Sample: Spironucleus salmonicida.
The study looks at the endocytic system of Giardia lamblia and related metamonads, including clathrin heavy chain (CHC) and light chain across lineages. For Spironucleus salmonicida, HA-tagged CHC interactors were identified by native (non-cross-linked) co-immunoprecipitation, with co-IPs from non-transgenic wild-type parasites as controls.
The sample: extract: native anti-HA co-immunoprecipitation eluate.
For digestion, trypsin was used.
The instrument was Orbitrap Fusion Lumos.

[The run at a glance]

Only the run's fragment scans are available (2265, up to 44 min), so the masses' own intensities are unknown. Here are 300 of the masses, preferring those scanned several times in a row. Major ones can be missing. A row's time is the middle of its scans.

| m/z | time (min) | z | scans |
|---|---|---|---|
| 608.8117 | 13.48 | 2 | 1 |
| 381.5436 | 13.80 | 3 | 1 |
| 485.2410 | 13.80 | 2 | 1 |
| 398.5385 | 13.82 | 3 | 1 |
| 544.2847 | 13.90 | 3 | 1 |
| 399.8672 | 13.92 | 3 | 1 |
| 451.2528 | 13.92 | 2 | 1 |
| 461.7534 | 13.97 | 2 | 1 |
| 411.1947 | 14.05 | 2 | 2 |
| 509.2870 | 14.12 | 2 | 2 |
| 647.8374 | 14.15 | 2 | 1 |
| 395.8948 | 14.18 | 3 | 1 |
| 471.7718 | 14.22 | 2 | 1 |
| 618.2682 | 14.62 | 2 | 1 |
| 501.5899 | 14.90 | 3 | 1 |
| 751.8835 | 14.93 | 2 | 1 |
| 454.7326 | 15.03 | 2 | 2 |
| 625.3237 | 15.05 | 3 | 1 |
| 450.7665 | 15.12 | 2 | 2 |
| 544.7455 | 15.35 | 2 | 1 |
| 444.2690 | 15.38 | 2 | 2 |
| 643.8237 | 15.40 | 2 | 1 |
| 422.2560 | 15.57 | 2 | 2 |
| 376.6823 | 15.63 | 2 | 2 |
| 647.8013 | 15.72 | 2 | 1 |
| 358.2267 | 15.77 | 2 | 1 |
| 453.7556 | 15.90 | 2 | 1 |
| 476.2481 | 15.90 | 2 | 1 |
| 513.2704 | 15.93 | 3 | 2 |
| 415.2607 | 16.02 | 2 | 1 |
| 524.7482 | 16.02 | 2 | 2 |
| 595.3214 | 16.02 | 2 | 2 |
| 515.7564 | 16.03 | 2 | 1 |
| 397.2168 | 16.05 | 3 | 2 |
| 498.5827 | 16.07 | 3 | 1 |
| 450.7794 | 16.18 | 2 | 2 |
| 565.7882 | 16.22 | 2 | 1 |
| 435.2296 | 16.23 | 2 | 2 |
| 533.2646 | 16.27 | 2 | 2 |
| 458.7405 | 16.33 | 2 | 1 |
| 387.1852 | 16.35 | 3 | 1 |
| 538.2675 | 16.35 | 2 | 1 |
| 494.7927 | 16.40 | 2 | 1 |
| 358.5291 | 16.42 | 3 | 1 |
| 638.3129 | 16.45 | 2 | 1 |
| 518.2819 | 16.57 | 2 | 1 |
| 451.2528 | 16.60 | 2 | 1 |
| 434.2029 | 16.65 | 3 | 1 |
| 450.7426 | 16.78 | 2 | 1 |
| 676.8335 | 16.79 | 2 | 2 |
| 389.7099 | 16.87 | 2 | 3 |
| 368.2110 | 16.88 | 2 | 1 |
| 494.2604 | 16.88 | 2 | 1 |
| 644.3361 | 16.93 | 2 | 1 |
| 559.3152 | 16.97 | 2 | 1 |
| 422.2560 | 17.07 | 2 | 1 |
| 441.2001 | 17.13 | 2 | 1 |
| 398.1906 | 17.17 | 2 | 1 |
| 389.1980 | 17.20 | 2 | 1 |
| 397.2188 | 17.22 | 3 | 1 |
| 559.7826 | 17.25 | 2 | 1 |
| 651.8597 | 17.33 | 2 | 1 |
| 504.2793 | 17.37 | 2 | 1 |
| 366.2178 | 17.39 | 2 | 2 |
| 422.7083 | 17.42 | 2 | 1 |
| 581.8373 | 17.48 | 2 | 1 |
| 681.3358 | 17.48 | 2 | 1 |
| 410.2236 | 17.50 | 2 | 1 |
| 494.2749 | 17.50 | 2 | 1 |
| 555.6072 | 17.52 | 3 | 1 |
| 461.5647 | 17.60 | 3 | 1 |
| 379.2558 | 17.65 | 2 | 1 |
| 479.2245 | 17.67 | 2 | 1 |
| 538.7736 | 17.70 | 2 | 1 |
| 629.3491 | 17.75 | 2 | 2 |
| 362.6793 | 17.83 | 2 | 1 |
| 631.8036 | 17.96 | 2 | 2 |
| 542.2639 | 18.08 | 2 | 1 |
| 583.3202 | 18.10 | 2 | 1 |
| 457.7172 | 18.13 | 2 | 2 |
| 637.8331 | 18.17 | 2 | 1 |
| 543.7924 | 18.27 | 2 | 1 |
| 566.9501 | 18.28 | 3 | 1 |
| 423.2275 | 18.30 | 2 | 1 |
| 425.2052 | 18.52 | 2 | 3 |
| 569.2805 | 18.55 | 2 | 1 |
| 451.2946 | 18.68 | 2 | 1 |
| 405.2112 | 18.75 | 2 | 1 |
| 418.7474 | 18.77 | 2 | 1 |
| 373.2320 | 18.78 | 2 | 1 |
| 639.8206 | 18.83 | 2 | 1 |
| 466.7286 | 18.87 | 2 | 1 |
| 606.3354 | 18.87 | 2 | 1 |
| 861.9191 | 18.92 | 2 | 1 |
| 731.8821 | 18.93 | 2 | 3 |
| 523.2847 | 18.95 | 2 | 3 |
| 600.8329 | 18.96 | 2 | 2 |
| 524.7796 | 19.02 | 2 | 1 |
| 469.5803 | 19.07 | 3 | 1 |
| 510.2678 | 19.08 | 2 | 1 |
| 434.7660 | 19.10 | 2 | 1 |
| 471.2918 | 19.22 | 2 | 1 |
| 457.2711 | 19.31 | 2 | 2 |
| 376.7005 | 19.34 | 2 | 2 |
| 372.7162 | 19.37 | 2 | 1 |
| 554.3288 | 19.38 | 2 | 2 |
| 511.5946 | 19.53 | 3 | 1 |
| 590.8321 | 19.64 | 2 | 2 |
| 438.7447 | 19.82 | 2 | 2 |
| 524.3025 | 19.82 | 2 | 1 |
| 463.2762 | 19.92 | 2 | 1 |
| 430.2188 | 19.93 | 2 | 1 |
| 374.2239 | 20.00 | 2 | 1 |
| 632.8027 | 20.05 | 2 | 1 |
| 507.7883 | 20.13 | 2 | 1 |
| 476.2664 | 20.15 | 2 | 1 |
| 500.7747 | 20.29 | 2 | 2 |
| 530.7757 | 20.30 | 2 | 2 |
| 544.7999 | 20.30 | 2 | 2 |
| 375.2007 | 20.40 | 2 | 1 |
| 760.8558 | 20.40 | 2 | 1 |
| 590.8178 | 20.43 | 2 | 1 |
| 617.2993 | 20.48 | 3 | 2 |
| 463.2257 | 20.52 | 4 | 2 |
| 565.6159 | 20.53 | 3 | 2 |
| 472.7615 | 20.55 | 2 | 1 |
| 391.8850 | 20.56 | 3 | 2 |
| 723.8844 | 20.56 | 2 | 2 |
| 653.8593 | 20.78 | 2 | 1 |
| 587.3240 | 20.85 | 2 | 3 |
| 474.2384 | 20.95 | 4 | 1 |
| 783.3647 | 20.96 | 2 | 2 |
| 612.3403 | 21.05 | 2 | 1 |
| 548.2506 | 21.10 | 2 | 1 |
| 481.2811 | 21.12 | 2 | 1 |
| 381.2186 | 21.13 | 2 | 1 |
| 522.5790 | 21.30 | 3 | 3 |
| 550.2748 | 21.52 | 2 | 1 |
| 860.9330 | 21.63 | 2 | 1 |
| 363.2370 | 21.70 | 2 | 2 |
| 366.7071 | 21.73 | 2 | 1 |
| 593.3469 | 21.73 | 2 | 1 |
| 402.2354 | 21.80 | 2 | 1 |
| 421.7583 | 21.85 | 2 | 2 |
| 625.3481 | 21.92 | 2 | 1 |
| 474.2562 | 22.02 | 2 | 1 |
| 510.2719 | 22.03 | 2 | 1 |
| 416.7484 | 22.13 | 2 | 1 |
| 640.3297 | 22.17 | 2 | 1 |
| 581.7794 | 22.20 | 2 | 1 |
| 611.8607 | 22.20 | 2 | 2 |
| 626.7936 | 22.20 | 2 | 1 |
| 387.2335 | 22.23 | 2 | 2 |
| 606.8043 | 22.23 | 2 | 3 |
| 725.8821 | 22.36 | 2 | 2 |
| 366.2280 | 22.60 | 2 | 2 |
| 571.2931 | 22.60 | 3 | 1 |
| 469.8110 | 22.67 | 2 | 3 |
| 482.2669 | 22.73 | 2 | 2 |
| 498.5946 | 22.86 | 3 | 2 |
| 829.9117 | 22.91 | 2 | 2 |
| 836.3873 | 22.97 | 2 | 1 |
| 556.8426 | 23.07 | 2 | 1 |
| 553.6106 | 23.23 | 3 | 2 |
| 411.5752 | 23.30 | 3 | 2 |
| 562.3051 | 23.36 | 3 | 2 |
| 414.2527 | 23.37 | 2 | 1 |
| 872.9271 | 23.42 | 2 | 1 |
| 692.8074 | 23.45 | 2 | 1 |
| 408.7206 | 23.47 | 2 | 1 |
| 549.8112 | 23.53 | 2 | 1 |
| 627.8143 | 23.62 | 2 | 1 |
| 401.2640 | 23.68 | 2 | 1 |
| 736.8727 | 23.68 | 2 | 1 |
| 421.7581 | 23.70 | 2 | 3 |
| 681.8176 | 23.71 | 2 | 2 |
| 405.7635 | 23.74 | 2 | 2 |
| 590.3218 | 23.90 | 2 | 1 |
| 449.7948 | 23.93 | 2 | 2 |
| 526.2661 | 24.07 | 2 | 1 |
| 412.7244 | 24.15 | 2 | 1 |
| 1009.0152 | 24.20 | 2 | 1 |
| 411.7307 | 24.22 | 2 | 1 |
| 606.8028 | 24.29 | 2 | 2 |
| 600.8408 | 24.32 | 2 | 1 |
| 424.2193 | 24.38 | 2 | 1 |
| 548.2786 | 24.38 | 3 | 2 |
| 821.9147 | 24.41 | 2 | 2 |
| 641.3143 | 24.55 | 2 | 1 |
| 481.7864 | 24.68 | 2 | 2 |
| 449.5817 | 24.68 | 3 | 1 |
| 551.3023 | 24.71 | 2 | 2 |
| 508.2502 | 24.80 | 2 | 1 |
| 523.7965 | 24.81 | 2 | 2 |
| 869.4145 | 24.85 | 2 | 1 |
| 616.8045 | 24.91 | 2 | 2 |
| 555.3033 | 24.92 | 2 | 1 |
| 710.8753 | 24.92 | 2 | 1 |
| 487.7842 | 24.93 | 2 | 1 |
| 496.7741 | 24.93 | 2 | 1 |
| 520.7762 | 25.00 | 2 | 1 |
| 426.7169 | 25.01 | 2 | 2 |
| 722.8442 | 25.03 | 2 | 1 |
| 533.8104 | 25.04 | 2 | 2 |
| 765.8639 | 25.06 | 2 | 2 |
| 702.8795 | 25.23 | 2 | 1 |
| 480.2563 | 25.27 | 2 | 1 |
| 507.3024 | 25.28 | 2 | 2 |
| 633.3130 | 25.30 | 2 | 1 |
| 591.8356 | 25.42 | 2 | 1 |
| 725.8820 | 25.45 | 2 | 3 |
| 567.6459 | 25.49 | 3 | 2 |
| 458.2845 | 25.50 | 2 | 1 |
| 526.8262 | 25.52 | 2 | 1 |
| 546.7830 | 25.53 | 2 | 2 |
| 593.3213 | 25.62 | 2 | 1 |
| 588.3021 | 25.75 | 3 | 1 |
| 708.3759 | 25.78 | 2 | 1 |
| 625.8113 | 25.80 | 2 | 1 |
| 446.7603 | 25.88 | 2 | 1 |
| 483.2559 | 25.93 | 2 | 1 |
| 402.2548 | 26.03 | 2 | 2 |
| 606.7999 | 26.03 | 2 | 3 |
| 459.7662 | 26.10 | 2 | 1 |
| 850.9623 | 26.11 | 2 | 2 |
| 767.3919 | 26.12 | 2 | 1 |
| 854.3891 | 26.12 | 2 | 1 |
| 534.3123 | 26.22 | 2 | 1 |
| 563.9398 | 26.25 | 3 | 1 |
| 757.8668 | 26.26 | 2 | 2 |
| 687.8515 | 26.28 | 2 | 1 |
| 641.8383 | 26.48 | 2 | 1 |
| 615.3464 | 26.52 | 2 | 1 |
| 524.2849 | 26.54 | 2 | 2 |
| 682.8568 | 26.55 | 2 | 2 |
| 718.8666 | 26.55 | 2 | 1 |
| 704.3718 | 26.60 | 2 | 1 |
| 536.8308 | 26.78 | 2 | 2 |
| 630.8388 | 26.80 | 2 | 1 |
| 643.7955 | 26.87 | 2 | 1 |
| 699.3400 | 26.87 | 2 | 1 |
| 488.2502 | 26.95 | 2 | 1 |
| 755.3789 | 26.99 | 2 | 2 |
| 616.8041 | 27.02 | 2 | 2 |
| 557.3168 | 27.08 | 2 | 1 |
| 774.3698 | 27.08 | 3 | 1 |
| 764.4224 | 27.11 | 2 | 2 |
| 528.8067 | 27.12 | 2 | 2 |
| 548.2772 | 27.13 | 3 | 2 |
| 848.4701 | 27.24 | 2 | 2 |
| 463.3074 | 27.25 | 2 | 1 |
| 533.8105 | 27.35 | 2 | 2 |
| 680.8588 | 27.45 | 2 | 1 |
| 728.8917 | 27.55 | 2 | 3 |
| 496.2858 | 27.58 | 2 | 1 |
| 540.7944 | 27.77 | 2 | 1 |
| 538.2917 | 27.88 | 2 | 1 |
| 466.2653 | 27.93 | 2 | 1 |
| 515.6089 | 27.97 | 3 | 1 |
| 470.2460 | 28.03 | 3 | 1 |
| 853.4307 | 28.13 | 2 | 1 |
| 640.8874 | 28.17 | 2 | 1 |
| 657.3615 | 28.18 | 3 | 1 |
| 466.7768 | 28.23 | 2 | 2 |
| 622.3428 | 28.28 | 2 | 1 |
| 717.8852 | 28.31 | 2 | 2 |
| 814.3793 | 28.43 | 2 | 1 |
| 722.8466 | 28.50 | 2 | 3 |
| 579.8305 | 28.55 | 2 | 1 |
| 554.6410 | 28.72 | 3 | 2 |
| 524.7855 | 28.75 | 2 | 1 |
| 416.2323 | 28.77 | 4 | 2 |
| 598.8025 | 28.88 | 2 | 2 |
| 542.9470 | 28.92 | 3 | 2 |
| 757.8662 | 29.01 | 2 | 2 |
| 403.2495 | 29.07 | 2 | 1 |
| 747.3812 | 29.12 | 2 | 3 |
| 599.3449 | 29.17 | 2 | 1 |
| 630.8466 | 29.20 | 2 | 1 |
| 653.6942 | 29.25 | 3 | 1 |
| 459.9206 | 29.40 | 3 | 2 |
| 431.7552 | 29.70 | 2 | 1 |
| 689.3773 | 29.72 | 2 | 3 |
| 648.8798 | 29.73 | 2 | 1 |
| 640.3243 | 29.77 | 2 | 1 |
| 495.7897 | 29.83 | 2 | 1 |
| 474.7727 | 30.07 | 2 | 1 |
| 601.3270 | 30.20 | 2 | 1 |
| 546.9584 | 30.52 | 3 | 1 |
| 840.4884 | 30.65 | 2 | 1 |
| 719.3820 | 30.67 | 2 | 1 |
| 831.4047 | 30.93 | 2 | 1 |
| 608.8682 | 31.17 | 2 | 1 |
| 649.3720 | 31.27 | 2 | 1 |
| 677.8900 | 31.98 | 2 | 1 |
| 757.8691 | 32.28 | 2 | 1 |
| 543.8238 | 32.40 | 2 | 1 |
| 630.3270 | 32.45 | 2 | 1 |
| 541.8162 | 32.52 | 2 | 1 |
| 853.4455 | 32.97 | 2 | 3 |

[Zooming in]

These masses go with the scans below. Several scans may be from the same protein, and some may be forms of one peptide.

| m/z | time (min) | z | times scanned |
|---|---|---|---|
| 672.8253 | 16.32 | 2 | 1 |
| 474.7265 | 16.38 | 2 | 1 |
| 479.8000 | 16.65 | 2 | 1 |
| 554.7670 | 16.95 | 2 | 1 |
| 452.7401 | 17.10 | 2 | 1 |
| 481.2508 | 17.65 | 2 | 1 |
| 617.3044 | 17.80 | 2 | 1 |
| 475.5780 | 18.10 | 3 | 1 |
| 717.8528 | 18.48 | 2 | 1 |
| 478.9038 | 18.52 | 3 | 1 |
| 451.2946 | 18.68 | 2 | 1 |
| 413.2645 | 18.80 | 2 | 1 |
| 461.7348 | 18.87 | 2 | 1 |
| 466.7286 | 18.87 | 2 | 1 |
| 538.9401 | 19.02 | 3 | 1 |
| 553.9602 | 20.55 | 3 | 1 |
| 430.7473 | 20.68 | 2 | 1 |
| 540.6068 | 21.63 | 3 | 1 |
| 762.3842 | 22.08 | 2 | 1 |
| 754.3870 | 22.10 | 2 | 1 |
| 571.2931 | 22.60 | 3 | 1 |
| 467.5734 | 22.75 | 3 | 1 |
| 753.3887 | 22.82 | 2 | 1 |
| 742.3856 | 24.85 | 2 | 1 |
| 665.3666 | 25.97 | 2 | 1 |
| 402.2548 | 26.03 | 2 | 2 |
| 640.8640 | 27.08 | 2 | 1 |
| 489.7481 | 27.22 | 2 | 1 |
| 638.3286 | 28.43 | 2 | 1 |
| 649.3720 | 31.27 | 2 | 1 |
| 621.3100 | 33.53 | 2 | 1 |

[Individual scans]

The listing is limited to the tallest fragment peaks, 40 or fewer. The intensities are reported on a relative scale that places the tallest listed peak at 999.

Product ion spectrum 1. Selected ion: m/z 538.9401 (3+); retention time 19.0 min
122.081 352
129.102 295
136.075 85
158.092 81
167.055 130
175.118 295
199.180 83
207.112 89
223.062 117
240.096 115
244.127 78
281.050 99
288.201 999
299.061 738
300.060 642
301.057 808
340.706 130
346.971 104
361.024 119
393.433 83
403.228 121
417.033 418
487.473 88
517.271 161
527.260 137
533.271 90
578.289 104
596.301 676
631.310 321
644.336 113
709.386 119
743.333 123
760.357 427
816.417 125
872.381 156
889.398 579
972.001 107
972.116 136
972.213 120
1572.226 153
Best candidate: QQDKLIEENNDLR
Reliability: 99%
Protein: Uncharacterized protein (SS50377_26023, A0A9P8LPQ4)
Assignments:
| m/z | ion |
|---|---|
| 288.20 | y2 |
| 596.30 | b5-NH3 |
| 889.40 | y7 |
| 760.36 | y6 |
| 631.31 | y5 |
| 175.12 | y1 |
| 517.27 | y4 |
| 743.33 | y6-NH3 |
| 403.23 | y3 |
| 709.39 | b6-NH3 |
| 240.10 | b2-NH3 |
| 158.09 | y1-NH3 |
| 244.13 | internal DK |

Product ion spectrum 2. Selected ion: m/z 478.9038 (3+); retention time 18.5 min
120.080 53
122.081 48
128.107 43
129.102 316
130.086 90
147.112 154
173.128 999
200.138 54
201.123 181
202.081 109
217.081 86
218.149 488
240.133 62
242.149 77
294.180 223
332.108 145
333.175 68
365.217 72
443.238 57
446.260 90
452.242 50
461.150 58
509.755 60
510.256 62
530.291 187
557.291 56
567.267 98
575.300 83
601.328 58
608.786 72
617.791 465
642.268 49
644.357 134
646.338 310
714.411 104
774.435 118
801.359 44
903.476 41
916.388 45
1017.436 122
Best candidate: SLTDDEKAELDAK
Reliability: 99%
Protein: Dynein heavy chain (SS50377_13758, V6LR57)
Assignments:
| m/z | ion |
|---|---|
| 173.13 | a2 |
| 218.15 | y2 |
| 617.79 | y11++ |
| 129.10 | y1-H2O |
| 646.34 | y6 |
| 201.12 | b2 |
| 147.11 | y1 |
| 332.11 | internal TDD |
| 774.44 | y7 |
| 567.27 | y10++ |
| 446.26 | y4 |
| 130.09 | y1-NH3 |
| 217.08 | internal TD |
| 575.30 | y5 |
| 608.79 | y11-H2O++ |
| 333.18 | y3 |
| 510.26 | y9++ iso1 |
| 509.76 | y9++ |
| 461.15 | internal TDDE |
| 443.24 | y8-H2O++ |
| 557.29 | y5-H2O |
| 200.14 | y2-H2O |
| 452.24 | y8++ |
| 903.48 | y8 |

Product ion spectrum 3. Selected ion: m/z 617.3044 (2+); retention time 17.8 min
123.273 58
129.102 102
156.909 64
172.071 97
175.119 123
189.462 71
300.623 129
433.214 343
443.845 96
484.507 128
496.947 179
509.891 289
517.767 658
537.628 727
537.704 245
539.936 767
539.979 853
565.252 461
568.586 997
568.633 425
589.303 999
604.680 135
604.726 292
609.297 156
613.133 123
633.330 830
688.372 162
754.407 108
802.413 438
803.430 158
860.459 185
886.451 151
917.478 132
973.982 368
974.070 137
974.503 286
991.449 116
Best candidate: GNLM[Oxidation]NVGVGGSGR
Reliability: 99%
Protein: Dynein heavy chain (SS50377_13758, V6LR57)
Assignments:
| m/z | ion |
|---|---|
| 589.30 | y7 |
| 802.41 | y9 |
| 433.21 | y5 |
| 688.37 | y8 |
| 175.12 | y1 |
| 172.07 | b2 |

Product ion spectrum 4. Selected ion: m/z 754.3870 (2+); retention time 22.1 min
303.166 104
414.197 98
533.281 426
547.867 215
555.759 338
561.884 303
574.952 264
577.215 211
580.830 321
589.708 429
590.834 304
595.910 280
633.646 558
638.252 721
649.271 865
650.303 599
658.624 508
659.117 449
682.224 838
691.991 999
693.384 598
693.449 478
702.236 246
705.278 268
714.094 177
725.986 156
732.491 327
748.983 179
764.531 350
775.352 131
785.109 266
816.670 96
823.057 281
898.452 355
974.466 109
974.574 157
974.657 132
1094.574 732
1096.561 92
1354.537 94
Best candidate: LGDQPVEVHPNFR
Reliability: 90%
Protein: Dynein heavy chain (SS50377_13758, V6LR57)
Assignments:
| m/z | ion |
|---|---|
| 1094.57 | y9 |
| 533.28 | y4 |
| 898.45 | y7 |
| 414.20 | b4 |

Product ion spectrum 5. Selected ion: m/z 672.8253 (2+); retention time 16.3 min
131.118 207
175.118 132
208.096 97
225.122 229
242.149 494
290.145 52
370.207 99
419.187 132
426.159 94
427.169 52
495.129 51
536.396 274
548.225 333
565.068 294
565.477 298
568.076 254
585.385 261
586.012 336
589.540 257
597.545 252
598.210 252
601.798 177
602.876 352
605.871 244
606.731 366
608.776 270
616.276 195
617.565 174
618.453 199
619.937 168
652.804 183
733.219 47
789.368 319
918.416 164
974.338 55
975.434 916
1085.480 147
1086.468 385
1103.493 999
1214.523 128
Best candidate: LQQGELQEEDR
Reliability: 99%
Protein: Dynein heavy chain (SS50377_13758, V6LR57)
Assignments:
| m/z | ion |
|---|---|
| 1103.49 | y9 |
| 975.43 | y8 |
| 242.15 | b2 |
| 1086.47 | y9-NH3 |
| 548.23 | y4 |
| 789.37 | y6 |
| 225.12 | b2-NH3 |
| 616.28 | y10++ |
| 918.42 | y7 |
| 1085.48 | y9-H2O |
| 419.19 | y3 |
| 175.12 | y1 |
| 1214.52 | y10-NH3 |
| 370.21 | b3 |
| 290.15 | y2 |

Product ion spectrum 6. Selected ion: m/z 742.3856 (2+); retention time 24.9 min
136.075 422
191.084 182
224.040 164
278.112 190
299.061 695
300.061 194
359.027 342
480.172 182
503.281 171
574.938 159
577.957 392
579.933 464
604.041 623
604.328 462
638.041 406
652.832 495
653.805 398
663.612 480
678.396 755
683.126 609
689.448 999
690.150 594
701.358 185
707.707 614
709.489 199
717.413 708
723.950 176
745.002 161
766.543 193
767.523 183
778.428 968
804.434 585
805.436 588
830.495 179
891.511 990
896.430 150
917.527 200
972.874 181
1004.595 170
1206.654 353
Best candidate: YNSDIISSSTGIVK
Reliability: 90%
Protein: Dynein heavy chain (SS50377_13758, V6LR57)
Assignments:
| m/z | ion |
|---|---|
| 891.51 | y9 |
| 778.43 | y8 |
| 136.08 | immonium Y |
| 1206.65 | y12 |
| 278.11 | b2 |
| 480.17 | b4 |
| 1004.60 | y10 |

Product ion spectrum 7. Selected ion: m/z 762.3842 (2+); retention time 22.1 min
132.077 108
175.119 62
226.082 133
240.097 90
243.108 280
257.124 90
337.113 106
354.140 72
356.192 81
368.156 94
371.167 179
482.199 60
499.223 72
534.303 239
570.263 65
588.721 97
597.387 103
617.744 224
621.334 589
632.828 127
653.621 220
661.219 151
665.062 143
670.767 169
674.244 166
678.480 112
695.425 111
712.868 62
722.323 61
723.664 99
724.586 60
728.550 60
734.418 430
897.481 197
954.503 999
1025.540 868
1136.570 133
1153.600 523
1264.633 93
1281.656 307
Best candidate: NQQQAGYISPVYR
Reliability: 99%
Protein: Dynein heavy chain (SS50377_13758, V6LR57)
Assignments:
| m/z | ion |
|---|---|
| 954.50 | y8 |
| 1025.54 | y9 |
| 621.33 | y5 |
| 1153.60 | y10 |
| 734.42 | y6 |
| 1281.66 | y11 |
| 243.11 | b2 |
| 534.30 | y4 |
| 897.48 | y7 |
| 371.17 | b3 |
| 226.08 | b2-NH3 |
| 1136.57 | y10-NH3 |
| 1264.63 | y11-NH3 |
| 257.12 | internal QQ |
| 499.22 | b4 |
| 354.14 | b3-NH3 |
| 570.26 | b5 |
| 175.12 | y1 |
| 482.20 | b4-NH3 |

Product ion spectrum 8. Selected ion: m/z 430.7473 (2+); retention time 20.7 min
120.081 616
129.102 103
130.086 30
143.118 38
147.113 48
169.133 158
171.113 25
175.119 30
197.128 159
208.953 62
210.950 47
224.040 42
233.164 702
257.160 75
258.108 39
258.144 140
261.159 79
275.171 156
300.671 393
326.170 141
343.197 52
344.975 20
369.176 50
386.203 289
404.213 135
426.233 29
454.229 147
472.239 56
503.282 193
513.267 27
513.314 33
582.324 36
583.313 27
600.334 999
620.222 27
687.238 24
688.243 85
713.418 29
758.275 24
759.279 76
Best candidate: FLPVEQK
Reliability: 99%
Protein: Dynein heavy chain (SS50377_13758, V6LR57)
Assignments:
| m/z | ion |
|---|---|
| 600.33 | y5 |
| 233.16 | a2 |
| 120.08 | immonium F |
| 300.67 | y5++ |
| 386.20 | y3-H2O |
| 503.28 | y4 |
| 197.13 | internal PV |
| 169.13 | internal PV-CO |
| 275.17 | y2 |
| 454.23 | internal PVEQ |
| 326.17 | internal PVE |
| 258.14 | y2-NH3 |
| 404.21 | y3 |
| 129.10 | y1-H2O |
| 261.16 | b2 |
| 257.16 | y2-H2O |
| 147.11 | y1 |
| 258.11 | internal EQ |
| 582.32 | y5-H2O |
| 130.09 | y1-NH3 |
| 713.42 | y6 |
| 583.31 | y5-NH3 |

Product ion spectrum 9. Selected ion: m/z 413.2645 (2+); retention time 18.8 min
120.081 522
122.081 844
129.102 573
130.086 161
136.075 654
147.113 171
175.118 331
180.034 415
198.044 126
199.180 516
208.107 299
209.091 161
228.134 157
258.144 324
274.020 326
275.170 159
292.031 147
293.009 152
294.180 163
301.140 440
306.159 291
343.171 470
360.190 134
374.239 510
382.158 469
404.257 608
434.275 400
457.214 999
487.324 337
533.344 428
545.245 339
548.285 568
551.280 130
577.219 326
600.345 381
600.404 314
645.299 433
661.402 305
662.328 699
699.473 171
Best candidate: QPLIVQK
Reliability: 90%
Protein: Uncharacterized protein (SS50377_26023, A0A9P8LPQ4)
Assignments:
| m/z | ion |
|---|---|
| 404.26 | precursor-H2O++ |
| 129.10 | y1-H2O |
| 374.24 | y3 |
| 533.34 | b5-H2O |
| 434.28 | b4-H2O |
| 487.32 | y4 |
| 258.14 | y2-NH3 |
| 600.40 | y5 |
| 661.40 | b6-H2O |
| 208.11 | b2-H2O |
| 147.11 | y1 |
| 209.09 | b2-NH3 |
| 130.09 | y1-NH3 |
| 275.17 | y2 |

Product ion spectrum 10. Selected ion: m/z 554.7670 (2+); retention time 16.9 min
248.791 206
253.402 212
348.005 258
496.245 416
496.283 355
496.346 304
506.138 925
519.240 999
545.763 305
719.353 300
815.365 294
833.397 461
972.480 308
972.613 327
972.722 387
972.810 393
Best candidate: QFNSINEEK
Reliability: 90%
Protein: Dynein heavy chain (SS50377_13758, V6LR57)
Assignments:
| m/z | ion |
|---|---|
| 519.24 | y4 |
| 833.40 | y7 |
| 545.76 | precursor-H2O++ |
| 719.35 | y6 |
| 815.37 | b7-H2O |

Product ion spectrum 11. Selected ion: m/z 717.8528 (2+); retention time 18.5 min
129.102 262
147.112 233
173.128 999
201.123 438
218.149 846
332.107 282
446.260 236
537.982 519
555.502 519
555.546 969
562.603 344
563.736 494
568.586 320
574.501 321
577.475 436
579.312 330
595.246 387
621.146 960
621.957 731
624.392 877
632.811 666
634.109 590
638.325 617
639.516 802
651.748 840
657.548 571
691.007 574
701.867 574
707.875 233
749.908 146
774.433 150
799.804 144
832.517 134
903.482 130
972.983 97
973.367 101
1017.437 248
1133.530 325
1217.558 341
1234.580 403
Same neutral mass as scan 2, at another charge and at about the same time. Recurring here: that scan's b2, y1, y2, y4, y7 and y8.
Best candidate: SLTDDEKAELDAK
Reliability: 99%
Protein: Dynein heavy chain (SS50377_13758, V6LR57)
Assignments:
| m/z | ion |
|---|---|
| 173.13 | a2 |
| 218.15 | y2 |
| 201.12 | b2 |
| 1234.58 | y11 |
| 1217.56 | b11 |
| 1133.53 | y10 |
| 332.11 | internal TDD |
| 129.10 | y1-H2O |
| 446.26 | y4 |
| 147.11 | y1 |
| 774.43 | y7 |
| 903.48 | y8 |

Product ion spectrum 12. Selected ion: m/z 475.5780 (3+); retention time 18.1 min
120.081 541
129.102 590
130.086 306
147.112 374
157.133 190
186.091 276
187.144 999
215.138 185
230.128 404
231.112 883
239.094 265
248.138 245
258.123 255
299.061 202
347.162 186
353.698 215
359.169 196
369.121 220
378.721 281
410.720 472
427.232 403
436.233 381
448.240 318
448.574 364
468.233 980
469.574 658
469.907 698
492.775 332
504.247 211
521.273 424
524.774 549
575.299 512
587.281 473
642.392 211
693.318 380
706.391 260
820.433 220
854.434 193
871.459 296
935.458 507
Best candidate: QFTIDNGKQM[Oxidation]VK
Reliability: 99%
Protein: Dynein heavy chain (SS50377_13758, V6LR57)
Assignments:
| m/z | ion |
|---|---|
| 187.14 | internal TI-CO |
| 468.23 | y8++ |
| 469.91 | precursor-H2O+++ iso1 |
| 469.57 | precursor-H2O+++ |
| 129.10 | y1-H2O |
| 524.77 | y9++ |
| 120.08 | immonium F |
| 575.30 | y10++ |
| 935.46 | y8 |
| 587.28 | b5-H2O |
| 410.72 | y7++ |
| 521.27 | y4 |
| 436.23 | y8-CH4SO++ |
| 147.11 | y1 |
| 492.78 | y9-CH4SO++ |
| 130.09 | y1-NH3 |
| 871.46 | y8-CH4SO |
| 378.72 | y7-CH4SO++ |
| 706.39 | y6 |
| 258.12 | b2-H2O |
| 248.14 | a2 |
| 820.43 | y7 |
| 353.70 | y6++ |
| 504.25 | y4-NH3 |
| 642.39 | y6-CH4SO |
| 359.17 | b3-H2O |
| 215.14 | internal TI |

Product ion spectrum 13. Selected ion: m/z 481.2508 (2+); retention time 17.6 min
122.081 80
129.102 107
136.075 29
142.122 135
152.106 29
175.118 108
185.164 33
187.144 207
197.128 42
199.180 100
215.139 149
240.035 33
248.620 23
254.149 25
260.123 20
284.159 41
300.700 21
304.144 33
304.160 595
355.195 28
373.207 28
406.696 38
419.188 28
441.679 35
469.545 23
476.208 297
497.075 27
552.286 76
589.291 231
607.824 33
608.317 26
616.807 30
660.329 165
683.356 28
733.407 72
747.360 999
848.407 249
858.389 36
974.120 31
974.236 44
Best candidate: LTSALGDER
Reliability: 99%
Protein: Dynein heavy chain (SS50377_13758, V6LR57)
Assignments:
| m/z | ion |
|---|---|
| 747.36 | y7 |
| 304.16 | y2 |
| 476.21 | y4 |
| 848.41 | y8 |
| 589.29 | y5 |
| 187.14 | a2 |
| 660.33 | y6 |
| 215.14 | b2 |
| 175.12 | y1 |
| 197.13 | b2-H2O |
| 284.16 | b3-H2O |
| 419.19 | y3 |
| 355.20 | b4-H2O |
| 373.21 | b4 |
| 260.12 | internal TSA |

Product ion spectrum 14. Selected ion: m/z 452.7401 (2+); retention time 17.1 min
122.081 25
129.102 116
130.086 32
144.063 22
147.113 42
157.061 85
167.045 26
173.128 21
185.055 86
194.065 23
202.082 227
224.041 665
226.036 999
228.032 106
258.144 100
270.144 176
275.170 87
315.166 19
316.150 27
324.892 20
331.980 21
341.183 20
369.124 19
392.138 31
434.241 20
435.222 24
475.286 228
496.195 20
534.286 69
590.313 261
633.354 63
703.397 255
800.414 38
Best candidate: SNLDSLQK
Reliability: 99%
Protein: Dynein heavy chain (SS50377_13758, V6LR57)
Assignments:
| m/z | ion |
|---|---|
| 590.31 | y5 |
| 703.40 | y6 |
| 475.29 | y4 |
| 202.08 | b2 |
| 129.10 | y1-H2O |
| 258.14 | y2-NH3 |
| 275.17 | y2 |
| 185.06 | b2-NH3 |
| 147.11 | y1 |
| 800.41 | y7-NH3 |
| 130.09 | y1-NH3 |
| 316.15 | internal LDS |
| 315.17 | b3 |

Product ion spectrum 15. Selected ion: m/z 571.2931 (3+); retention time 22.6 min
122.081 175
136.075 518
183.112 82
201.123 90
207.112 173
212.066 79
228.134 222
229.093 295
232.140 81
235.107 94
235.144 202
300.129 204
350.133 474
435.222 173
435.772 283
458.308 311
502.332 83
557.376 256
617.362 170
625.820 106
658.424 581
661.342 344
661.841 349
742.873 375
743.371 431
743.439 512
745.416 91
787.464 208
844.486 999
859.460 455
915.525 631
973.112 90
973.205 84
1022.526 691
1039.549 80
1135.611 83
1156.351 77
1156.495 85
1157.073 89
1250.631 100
Best candidate: GAVYADIYNQDINKK
Reliability: 99%
Protein: Dynein heavy chain (SS50377_13758, V6LR57)
Assignments:
| m/z | ion |
|---|---|
| 1022.53 | y8 |
| 136.08 | immonium Y |
| 350.13 | internal YAD |
| 859.46 | y7 |
| 743.37 | y12++ iso1 |
| 742.87 | y12++ |
| 661.84 | y11++ iso1 |
| 661.34 | y11++ |
| 228.13 | b3 |
| 617.36 | y5 |
| 625.82 | y10++ |
| 1250.63 | y10 |
| 745.42 | y6 |
| 502.33 | y4 |
| 1135.61 | y9 |

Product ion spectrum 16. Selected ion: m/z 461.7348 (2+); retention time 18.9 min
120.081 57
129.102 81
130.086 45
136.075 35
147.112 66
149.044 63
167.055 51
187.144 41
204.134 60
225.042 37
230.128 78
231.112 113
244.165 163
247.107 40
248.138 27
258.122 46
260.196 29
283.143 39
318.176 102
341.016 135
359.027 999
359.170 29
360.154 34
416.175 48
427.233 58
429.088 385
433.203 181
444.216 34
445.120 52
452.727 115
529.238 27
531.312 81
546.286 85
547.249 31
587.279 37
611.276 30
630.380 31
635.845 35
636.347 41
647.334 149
Against scan 12, this peptide measures about 502.26 Da lighter. Recurring here: scan 12's y1. Shifted by that mass: that scan's y6 to 204.13 (y2 here), y7 to 318.18 (y3 here), y8 to 433.20 (y4 here).
Best candidate: QFTIDNGK
Reliability: 99%
Protein: Dynein heavy chain (SS50377_13758, V6LR57)
Assignments:
| m/z | ion |
|---|---|
| 433.20 | y4 |
| 647.33 | y6 |
| 452.73 | precursor-H2O++ |
| 318.18 | y3 |
| 546.29 | y5 |
| 129.10 | y1-H2O |
| 147.11 | y1 |
| 204.13 | y2 |
| 120.08 | immonium F |
| 416.18 | y4-NH3 |
| 258.12 | b2-H2O |
| 130.09 | y1-NH3 |
| 587.28 | b5-H2O |
| 360.15 | b3-NH3 |
| 359.17 | b3-H2O |
| 248.14 | a2 |

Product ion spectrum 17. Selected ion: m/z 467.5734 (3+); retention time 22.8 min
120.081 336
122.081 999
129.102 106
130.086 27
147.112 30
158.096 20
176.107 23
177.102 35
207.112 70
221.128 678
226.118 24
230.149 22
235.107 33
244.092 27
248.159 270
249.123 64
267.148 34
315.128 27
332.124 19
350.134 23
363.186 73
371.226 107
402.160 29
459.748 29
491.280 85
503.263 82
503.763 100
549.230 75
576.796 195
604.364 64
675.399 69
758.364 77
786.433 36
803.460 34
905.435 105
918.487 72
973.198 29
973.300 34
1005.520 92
Best candidate: TFFSDQAIKDTK
Reliability: 99%
Protein: Uncharacterized protein (SS50377_26023, A0A9P8LPQ4)
Assignments:
| m/z | ion |
|---|---|
| 221.13 | a2 |
| 120.08 | immonium F |
| 248.16 | y2 |
| 576.80 | y10++ |
| 129.10 | y1-H2O |
| 503.76 | y9++ iso1 |
| 1005.52 | y9 |
| 491.28 | y4 |
| 503.26 | y9++ |
| 363.19 | y3 |
| 918.49 | y8 |
| 207.11 | internal FS-CO |
| 675.40 | y6 |
| 604.36 | y5 |
| 249.12 | b2 |
| 786.43 | y7-NH3 |
| 803.46 | y7 |
| 235.11 | internal FS |
| 147.11 | y1 |
| 459.75 | y8++ |
| 402.16 | internal SDQA |
| 244.09 | internal DQ |
| 315.13 | internal DQA |
| 130.09 | y1-NH3 |
| 350.13 | internal FSD |
| 230.15 | y2-H2O |
| 332.12 | internal FSD-H2O |

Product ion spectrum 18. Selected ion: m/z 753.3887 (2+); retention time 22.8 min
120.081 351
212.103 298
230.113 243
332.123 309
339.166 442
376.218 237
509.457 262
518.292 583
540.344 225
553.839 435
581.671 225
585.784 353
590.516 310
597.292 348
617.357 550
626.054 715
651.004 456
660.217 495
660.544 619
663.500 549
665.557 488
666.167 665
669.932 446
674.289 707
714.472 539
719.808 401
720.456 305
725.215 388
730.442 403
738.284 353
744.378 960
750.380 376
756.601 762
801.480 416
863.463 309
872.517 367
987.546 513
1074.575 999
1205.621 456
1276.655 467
Best candidate: QTAMSDAAIVAAQTK
Reliability: 90%
Protein: Dynein heavy chain (SS50377_13758, V6LR57)
Assignments:
| m/z | ion |
|---|---|
| 1074.58 | y11 |
| 744.38 | precursor-H2O++ |
| 518.29 | y5 |
| 617.36 | y6 |
| 987.55 | y10 |
| 1276.66 | y13 |
| 1205.62 | y12 |
| 801.48 | y8 |
| 730.44 | y7 |
| 872.52 | y9 |
| 212.10 | b2-H2O |
| 230.11 | b2 |
| 376.22 | y3 |

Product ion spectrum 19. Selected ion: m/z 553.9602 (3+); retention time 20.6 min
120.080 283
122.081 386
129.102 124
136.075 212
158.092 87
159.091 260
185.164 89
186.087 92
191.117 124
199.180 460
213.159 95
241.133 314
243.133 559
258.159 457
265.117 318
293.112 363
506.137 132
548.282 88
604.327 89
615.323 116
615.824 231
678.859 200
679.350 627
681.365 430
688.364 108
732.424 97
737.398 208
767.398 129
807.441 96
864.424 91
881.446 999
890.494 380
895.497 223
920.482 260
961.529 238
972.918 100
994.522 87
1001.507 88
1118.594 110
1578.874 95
Best candidate: WVQQSGELKESLQK
Reliability: 90%
Protein: Dynein heavy chain (SS50377_13758, V6LR57)
Assignments:
| m/z | ion |
|---|---|
| 679.35 | y12-NH3++ |
| 258.16 | a2 |
| 159.09 | immonium W |
| 737.40 | y13++ |
| 678.86 | y12-H2O++ |
| 129.10 | y1-H2O |
| 615.32 | y11-NH3++ |
| 1118.59 | y10 |
| 732.42 | y6 |
| 604.33 | y5 |
| 548.28 | precursor-NH3+++ |

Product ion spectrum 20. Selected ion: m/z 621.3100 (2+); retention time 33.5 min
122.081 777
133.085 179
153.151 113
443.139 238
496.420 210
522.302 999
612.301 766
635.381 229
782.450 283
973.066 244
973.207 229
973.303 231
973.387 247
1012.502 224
Best candidate: QTDDFISLFR
Reliability: 90%
Protein: Dynein heavy chain (SS50377_13758, V6LR57)
Assignments:
| m/z | ion |
|---|---|
| 522.30 | y4 |
| 612.30 | precursor-H2O++ |
| 782.45 | y6 |
| 443.14 | b4-NH3 |
| 635.38 | y5 |
| 1012.50 | y8 |

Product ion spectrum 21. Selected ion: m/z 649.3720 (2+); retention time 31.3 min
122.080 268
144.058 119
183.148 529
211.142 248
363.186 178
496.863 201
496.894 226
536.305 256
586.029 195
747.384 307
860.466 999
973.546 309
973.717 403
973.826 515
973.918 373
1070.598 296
Best candidate: GGIPILLDGVSEK
Reliability: 90%
Protein: Dynein heavy chain (SS50377_13758, V6LR57)
Assignments:
| m/z | ion |
|---|---|
| 860.47 | y8 |
| 973.55 | y9 |
| 747.38 | y7 |
| 1070.60 | y10 |
| 363.19 | y3 |

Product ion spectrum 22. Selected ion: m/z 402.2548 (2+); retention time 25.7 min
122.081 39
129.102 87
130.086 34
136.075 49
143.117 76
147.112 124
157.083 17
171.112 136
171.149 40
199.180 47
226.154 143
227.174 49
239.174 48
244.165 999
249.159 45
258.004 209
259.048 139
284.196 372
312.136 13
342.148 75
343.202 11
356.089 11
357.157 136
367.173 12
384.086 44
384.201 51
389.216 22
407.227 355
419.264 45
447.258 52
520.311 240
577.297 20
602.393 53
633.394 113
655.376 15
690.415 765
Best candidate: LGILYPK
Reliability: 99%
Protein: Dynein heavy chain (SS50377_13758, V6LR57)
Assignments:
| m/z | ion |
|---|---|
| 244.17 | y2 |
| 690.42 | y6 |
| 284.20 | b3 |
| 407.23 | y3 |
| 520.31 | y4 |
| 226.15 | y2-H2O |
| 171.11 | b2 |
| 147.11 | y1 |
| 633.39 | y5 |
| 129.10 | y1-H2O |
| 143.12 | a2 |
| 447.26 | internal GILY |
| 227.17 | internal IL |
| 136.08 | immonium Y |
| 199.18 | internal IL-CO |
| 130.09 | y1-NH3 |
| 389.22 | y3-H2O |

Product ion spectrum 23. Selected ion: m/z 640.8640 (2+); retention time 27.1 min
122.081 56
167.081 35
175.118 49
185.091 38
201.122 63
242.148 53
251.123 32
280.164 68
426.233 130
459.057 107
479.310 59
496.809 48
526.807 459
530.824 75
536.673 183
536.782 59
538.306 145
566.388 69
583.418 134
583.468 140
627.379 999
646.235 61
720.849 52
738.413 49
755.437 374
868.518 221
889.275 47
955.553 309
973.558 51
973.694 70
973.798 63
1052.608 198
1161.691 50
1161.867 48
Best candidate: LDPSLQPIIER
Reliability: 99%
Protein: Dynein heavy chain (SS50377_13758, V6LR57)
Assignments:
| m/z | ion |
|---|---|
| 627.38 | y5 |
| 526.81 | y9++ |
| 755.44 | y6 |
| 955.55 | y8 |
| 868.52 | y7 |
| 1052.61 | y9 |
| 426.23 | internal PSLQ |
| 201.12 | a2 |
| 242.15 | internal LQ |
| 175.12 | y1 |
| 738.41 | y6-NH3 |
| 185.09 | internal PS |
| 167.08 | internal PS-H2O |

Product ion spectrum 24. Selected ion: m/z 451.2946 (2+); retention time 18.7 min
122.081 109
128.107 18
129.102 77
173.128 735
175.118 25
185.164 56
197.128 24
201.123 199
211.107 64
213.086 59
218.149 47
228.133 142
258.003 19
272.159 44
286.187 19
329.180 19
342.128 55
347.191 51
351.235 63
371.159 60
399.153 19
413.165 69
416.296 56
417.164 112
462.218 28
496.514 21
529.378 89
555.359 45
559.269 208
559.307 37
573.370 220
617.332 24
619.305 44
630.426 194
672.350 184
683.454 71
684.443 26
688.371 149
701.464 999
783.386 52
Best candidate: TVATILRK
Reliability: 99%
Protein: Dynein heavy chain (SS50377_13758, V6LR57)
Assignments:
| m/z | ion |
|---|---|
| 701.46 | y6 |
| 173.13 | a2 |
| 201.12 | b2 |
| 630.43 | y5 |
| 529.38 | y4 |
| 129.10 | y1-H2O |
| 683.45 | y6-H2O |
| 351.24 | y6++ |
| 416.30 | y3 |
| 272.16 | b3 |
| 684.44 | y6-NH3 |
| 286.19 | y2-NH3 |
Probably mixed in: VQLPDEAK, 2+, precursor 450.25. Ions: y2 218.15, b2 228.13, y3 347.19, y4 462.22, y5 559.27, y6 672.35

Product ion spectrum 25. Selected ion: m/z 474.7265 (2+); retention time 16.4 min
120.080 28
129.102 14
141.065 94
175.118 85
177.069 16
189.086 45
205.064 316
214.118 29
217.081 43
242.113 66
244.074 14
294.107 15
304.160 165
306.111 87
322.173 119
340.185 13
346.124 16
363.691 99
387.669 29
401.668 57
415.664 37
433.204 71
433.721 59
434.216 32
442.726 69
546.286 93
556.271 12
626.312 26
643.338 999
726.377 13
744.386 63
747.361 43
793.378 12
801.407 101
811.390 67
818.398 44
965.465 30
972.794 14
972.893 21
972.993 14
Best candidate: M[Oxidation]GTPLEER
Reliability: 99%
Protein: Dynein heavy chain (SS50377_13758, V6LR57)
Assignments:
| m/z | ion |
|---|---|
| 643.34 | y5 |
| 205.06 | b2 |
| 304.16 | y2 |
| 322.17 | y5++ |
| 801.41 | y7 |
| 363.69 | y6-H2O++ |
| 141.07 | b2-CH4SO |
| 546.29 | y4 |
| 306.11 | b3 |
| 175.12 | y1 |
| 433.20 | y3 |
| 442.73 | precursor-CH4SO++ |
| 242.11 | b3-CH4SO |
| 744.39 | y6 |
| 626.31 | y5-NH3 |
| 177.07 | a2 |
| 726.38 | y6-H2O |
| 340.19 | internal PLE |

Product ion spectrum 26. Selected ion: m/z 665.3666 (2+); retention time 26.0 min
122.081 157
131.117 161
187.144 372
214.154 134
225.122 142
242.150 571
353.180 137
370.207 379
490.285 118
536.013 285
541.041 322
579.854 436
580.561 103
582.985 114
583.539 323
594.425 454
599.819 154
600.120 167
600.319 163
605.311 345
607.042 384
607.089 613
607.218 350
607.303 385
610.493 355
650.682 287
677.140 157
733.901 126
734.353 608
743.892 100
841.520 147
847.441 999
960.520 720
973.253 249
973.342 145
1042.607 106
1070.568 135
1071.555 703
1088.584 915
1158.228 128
Best candidate: IQQILEDTLEK
Reliability: 99%
Protein: Dynein heavy chain (SS50377_13758, V6LR57)
Assignments:
| m/z | ion |
|---|---|
| 847.44 | y7 |
| 1088.58 | y9 |
| 960.52 | y8 |
| 1071.56 | y9-NH3 |
| 734.35 | y6 |
| 242.15 | b2 |
| 370.21 | b3 |
| 605.31 | y5 |
| 600.32 | y10-H2O++ iso1 |
| 599.82 | y10-H2O++ |
| 225.12 | b2-NH3 |
| 353.18 | b3-NH3 |
| 1070.57 | y9-H2O |
| 214.15 | a2 |
| 490.29 | y4 |

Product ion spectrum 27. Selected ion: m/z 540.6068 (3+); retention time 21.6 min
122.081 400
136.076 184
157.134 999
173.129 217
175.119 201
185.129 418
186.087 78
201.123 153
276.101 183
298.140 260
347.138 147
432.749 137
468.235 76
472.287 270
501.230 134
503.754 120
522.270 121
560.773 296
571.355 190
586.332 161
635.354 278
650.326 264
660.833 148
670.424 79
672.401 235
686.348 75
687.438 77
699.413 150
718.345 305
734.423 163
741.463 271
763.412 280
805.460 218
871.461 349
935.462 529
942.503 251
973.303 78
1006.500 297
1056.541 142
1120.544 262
Best candidate: ALDSINAGDIAEM[Oxidation]KR
Reliability: 99%
Protein: Dynein heavy chain (SS50377_13758, V6LR57)
Assignments:
| m/z | ion |
|---|---|
| 157.13 | a2 |
| 935.46 | y8 |
| 185.13 | b2 |
| 871.46 | y8-CH4SO |
| 718.35 | y13++ |
| 1006.50 | y9 |
| 560.77 | y10++ |
| 763.41 | y6 |
| 650.33 | y5 |
| 1120.54 | y10 |
| 942.50 | y9-CH4SO |
| 173.13 | internal SI-CO |
| 175.12 | y1 |
| 586.33 | y5-CH4SO |
| 201.12 | internal SI |
| 699.41 | y6-CH4SO |
| 660.83 | y12++ |
| 1056.54 | y10-CH4SO |
| 503.75 | y9++ |
| 186.09 | internal NA |
| 468.24 | y8++ |
| 686.35 | y13-CH4SO++ |

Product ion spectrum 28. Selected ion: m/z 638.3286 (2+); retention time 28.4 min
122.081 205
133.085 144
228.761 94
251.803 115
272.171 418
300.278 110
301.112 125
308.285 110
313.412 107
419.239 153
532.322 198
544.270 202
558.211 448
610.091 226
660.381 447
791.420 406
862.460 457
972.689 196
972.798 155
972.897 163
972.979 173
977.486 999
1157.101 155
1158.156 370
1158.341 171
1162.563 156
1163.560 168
Best candidate: LGQDAMQIFPR
Reliability: 99%
Protein: Uncharacterized protein (SS50377_26023, A0A9P8LPQ4)
Assignments:
| m/z | ion |
|---|---|
| 977.49 | y8 |
| 862.46 | y7 |
| 660.38 | y5 |
| 272.17 | y2 |
| 791.42 | y6 |
| 544.27 | y9-H2O++ |
| 532.32 | y4 |
| 1163.56 | y10 iso1 |
| 1162.56 | y10 |
| 419.24 | y3 |
| 301.11 | internal GQD |

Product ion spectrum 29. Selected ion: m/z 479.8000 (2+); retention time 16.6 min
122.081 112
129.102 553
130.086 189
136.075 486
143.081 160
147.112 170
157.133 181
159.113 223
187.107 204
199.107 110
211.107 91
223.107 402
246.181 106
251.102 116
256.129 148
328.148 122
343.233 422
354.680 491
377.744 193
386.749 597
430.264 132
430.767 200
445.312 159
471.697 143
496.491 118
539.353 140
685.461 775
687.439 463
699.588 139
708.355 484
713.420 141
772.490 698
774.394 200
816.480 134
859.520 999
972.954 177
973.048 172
Best candidate: VSSPTKLVK
Reliability: 99%
Protein: Dynein heavy chain (SS50377_13758, V6LR57)
Assignments:
| m/z | ion |
|---|---|
| 859.52 | y8 |
| 685.46 | y6 |
| 772.49 | y7 |
| 386.75 | y7++ |
| 129.10 | y1-H2O |
| 343.23 | y6++ |
| 159.11 | a2 |
| 187.11 | b2 |
| 377.74 | y7-H2O++ |
| 130.09 | y1-NH3 |
| 147.11 | y1 |
| 256.13 | b3-H2O |
| 713.42 | b7 |
| 539.35 | internal PTKLV |
| 430.26 | y8++ |
| 199.11 | internal PT |
| 246.18 | y2 |

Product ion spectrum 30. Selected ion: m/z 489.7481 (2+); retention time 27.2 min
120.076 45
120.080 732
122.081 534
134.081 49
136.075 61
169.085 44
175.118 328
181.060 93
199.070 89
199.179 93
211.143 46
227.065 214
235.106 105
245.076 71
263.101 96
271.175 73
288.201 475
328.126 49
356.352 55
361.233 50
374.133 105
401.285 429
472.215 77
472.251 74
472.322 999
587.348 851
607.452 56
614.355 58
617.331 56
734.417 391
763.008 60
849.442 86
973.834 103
Best candidate: EDFDALIR
Reliability: 99%
Protein: Dynein heavy chain (SS50377_13758, V6LR57)
Assignments:
| m/z | ion |
|---|---|
| 472.32 | y4 |
| 587.35 | y5 |
| 120.08 | immonium F |
| 288.20 | y2 |
| 401.29 | y3 |
| 734.42 | y6 |
| 175.12 | y1 |
| 227.07 | b2-H2O |
| 235.11 | internal DF-CO |
| 374.13 | b3-H2O |
| 263.10 | internal DF |
| 849.44 | y7 |
| 271.18 | y2-NH3 |
| 245.08 | b2 |

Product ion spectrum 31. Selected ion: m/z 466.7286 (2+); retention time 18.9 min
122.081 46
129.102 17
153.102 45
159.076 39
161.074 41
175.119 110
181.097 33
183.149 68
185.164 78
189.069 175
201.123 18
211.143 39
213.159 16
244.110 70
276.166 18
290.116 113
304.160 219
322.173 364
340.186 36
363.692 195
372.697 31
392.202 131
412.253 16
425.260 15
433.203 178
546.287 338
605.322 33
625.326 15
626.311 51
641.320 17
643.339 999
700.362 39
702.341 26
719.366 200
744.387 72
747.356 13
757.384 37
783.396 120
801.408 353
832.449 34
Compared with scan 25, this peptide measures about 16.00 Da lighter. The peaks in common include scan 25's y1, y2, y3, y4, y5, y5++, y6 and y7. Moved by the same mass: scan 25's b2 to 189.07, b3 to 290.12.
Best candidate: MGTPLEER
Reliability: 99%
Protein: Dynein heavy chain (SS50377_13758, V6LR57)
Assignments:
| m/z | ion |
|---|---|
| 643.34 | y5 |
| 322.17 | y5++ |
| 801.41 | y7 |
| 546.29 | y4 |
| 304.16 | y2 |
| 363.69 | y6-H2O++ |
| 433.20 | y3 |
| 189.07 | b2 |
| 392.20 | y7-H2O++ |
| 783.40 | y7-H2O |
| 290.12 | b3 |
| 175.12 | y1 |
| 744.39 | y6 |
| 183.15 | internal PL-CO |
| 626.31 | y5-NH3 |
| 161.07 | a2 |
| 211.14 | internal PL |
| 159.08 | internal GT |
| 340.19 | internal PLE |
| 372.70 | y6++ |
| 625.33 | y5-H2O |

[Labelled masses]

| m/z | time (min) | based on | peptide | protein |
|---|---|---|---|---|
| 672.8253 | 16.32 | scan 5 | LQQGELQEEDR | Dynein heavy chain (V6LR57) |
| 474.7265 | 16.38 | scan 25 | M[Oxidation]GTPLEER | Dynein heavy chain (V6LR57) |
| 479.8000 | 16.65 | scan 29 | VSSPTKLVK | Dynein heavy chain (V6LR57) |
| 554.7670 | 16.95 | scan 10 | QFNSINEEK | Dynein heavy chain (V6LR57) |
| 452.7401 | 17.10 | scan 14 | SNLDSLQK | Dynein heavy chain (V6LR57) |
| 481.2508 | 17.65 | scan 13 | LTSALGDER | Dynein heavy chain (V6LR57) |
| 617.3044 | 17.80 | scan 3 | GNLM[Oxidation]NVGVGGSGR | Dynein heavy chain (V6LR57) |
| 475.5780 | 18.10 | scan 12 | QFTIDNGKQM[Oxidation]VK | Dynein heavy chain (V6LR57) |
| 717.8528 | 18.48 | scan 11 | SLTDDEKAELDAK | Dynein heavy chain (V6LR57) |
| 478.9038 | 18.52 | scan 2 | SLTDDEKAELDAK | Dynein heavy chain (V6LR57) |
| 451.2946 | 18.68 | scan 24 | TVATILRK | Dynein heavy chain (V6LR57) |
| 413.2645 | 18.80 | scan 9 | QPLIVQK | Uncharacterized protein (A0A9P8LPQ4) |
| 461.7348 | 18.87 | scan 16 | QFTIDNGK | Dynein heavy chain (V6LR57) |
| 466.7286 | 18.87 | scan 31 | MGTPLEER | Dynein heavy chain (V6LR57) |
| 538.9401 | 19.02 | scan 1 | QQDKLIEENNDLR | Uncharacterized protein (A0A9P8LPQ4) |
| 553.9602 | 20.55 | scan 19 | WVQQSGELKESLQK | Dynein heavy chain (V6LR57) |
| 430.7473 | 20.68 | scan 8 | FLPVEQK | Dynein heavy chain (V6LR57) |
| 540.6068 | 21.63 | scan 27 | ALDSINAGDIAEM[Oxidation]KR | Dynein heavy chain (V6LR57) |
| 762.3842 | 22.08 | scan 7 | NQQQAGYISPVYR | Dynein heavy chain (V6LR57) |
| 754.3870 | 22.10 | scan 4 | LGDQPVEVHPNFR | Dynein heavy chain (V6LR57) |
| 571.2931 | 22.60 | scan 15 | GAVYADIYNQDINKK | Dynein heavy chain (V6LR57) |
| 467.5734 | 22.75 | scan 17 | TFFSDQAIKDTK | Uncharacterized protein (A0A9P8LPQ4) |
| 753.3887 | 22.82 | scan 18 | QTAMSDAAIVAAQTK | Dynein heavy chain (V6LR57) |
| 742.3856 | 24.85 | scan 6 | YNSDIISSSTGIVK | Dynein heavy chain (V6LR57) |
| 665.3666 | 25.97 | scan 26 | IQQILEDTLEK | Dynein heavy chain (V6LR57) |
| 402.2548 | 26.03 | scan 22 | LGILYPK | Dynein heavy chain (V6LR57) |
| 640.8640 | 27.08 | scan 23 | LDPSLQPIIER | Dynein heavy chain (V6LR57) |
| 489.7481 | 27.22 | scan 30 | EDFDALIR | Dynein heavy chain (V6LR57) |
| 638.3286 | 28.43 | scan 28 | LGQDAMQIFPR | Uncharacterized protein (A0A9P8LPQ4) |
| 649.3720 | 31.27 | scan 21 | GGIPILLDGVSEK | Dynein heavy chain (V6LR57) |
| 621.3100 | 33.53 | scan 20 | QTDDFISLFR | Dynein heavy chain (V6LR57) |

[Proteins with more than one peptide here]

- Scans 1, 9, 17 and 28: 4 peptides of Uncharacterized protein (SS50377_26023, A0A9P8LPQ4). These scans cover residues 691-697, 1022-1032, 1428-1440 and 1598-1609 of its 1775 residues.
- Scans 2, 3, 4, 5, 6, 7, 8, 10, 11, 12, 13, 14, 15, 16, 18, 19, 20, 21, 22, 23, 24, 25, 26, 27, 29, 30 and 31: 25 peptides of Dynein heavy chain (SS50377_13758, V6LR57). These scans cover residues 2239-2251, 2474-2481, 2498-2508, 2710-2720, 2835-2848, 2894-2903, 2977-2984, 3038-3050, 3365-3379, 3405-3428, 3564-3571, 3586-3594, 3597-3610, 3744-3792, 4026-4040, 4322-4330, 4444-4451, 4808-4814 and 4820-4839 of its 4884 residues.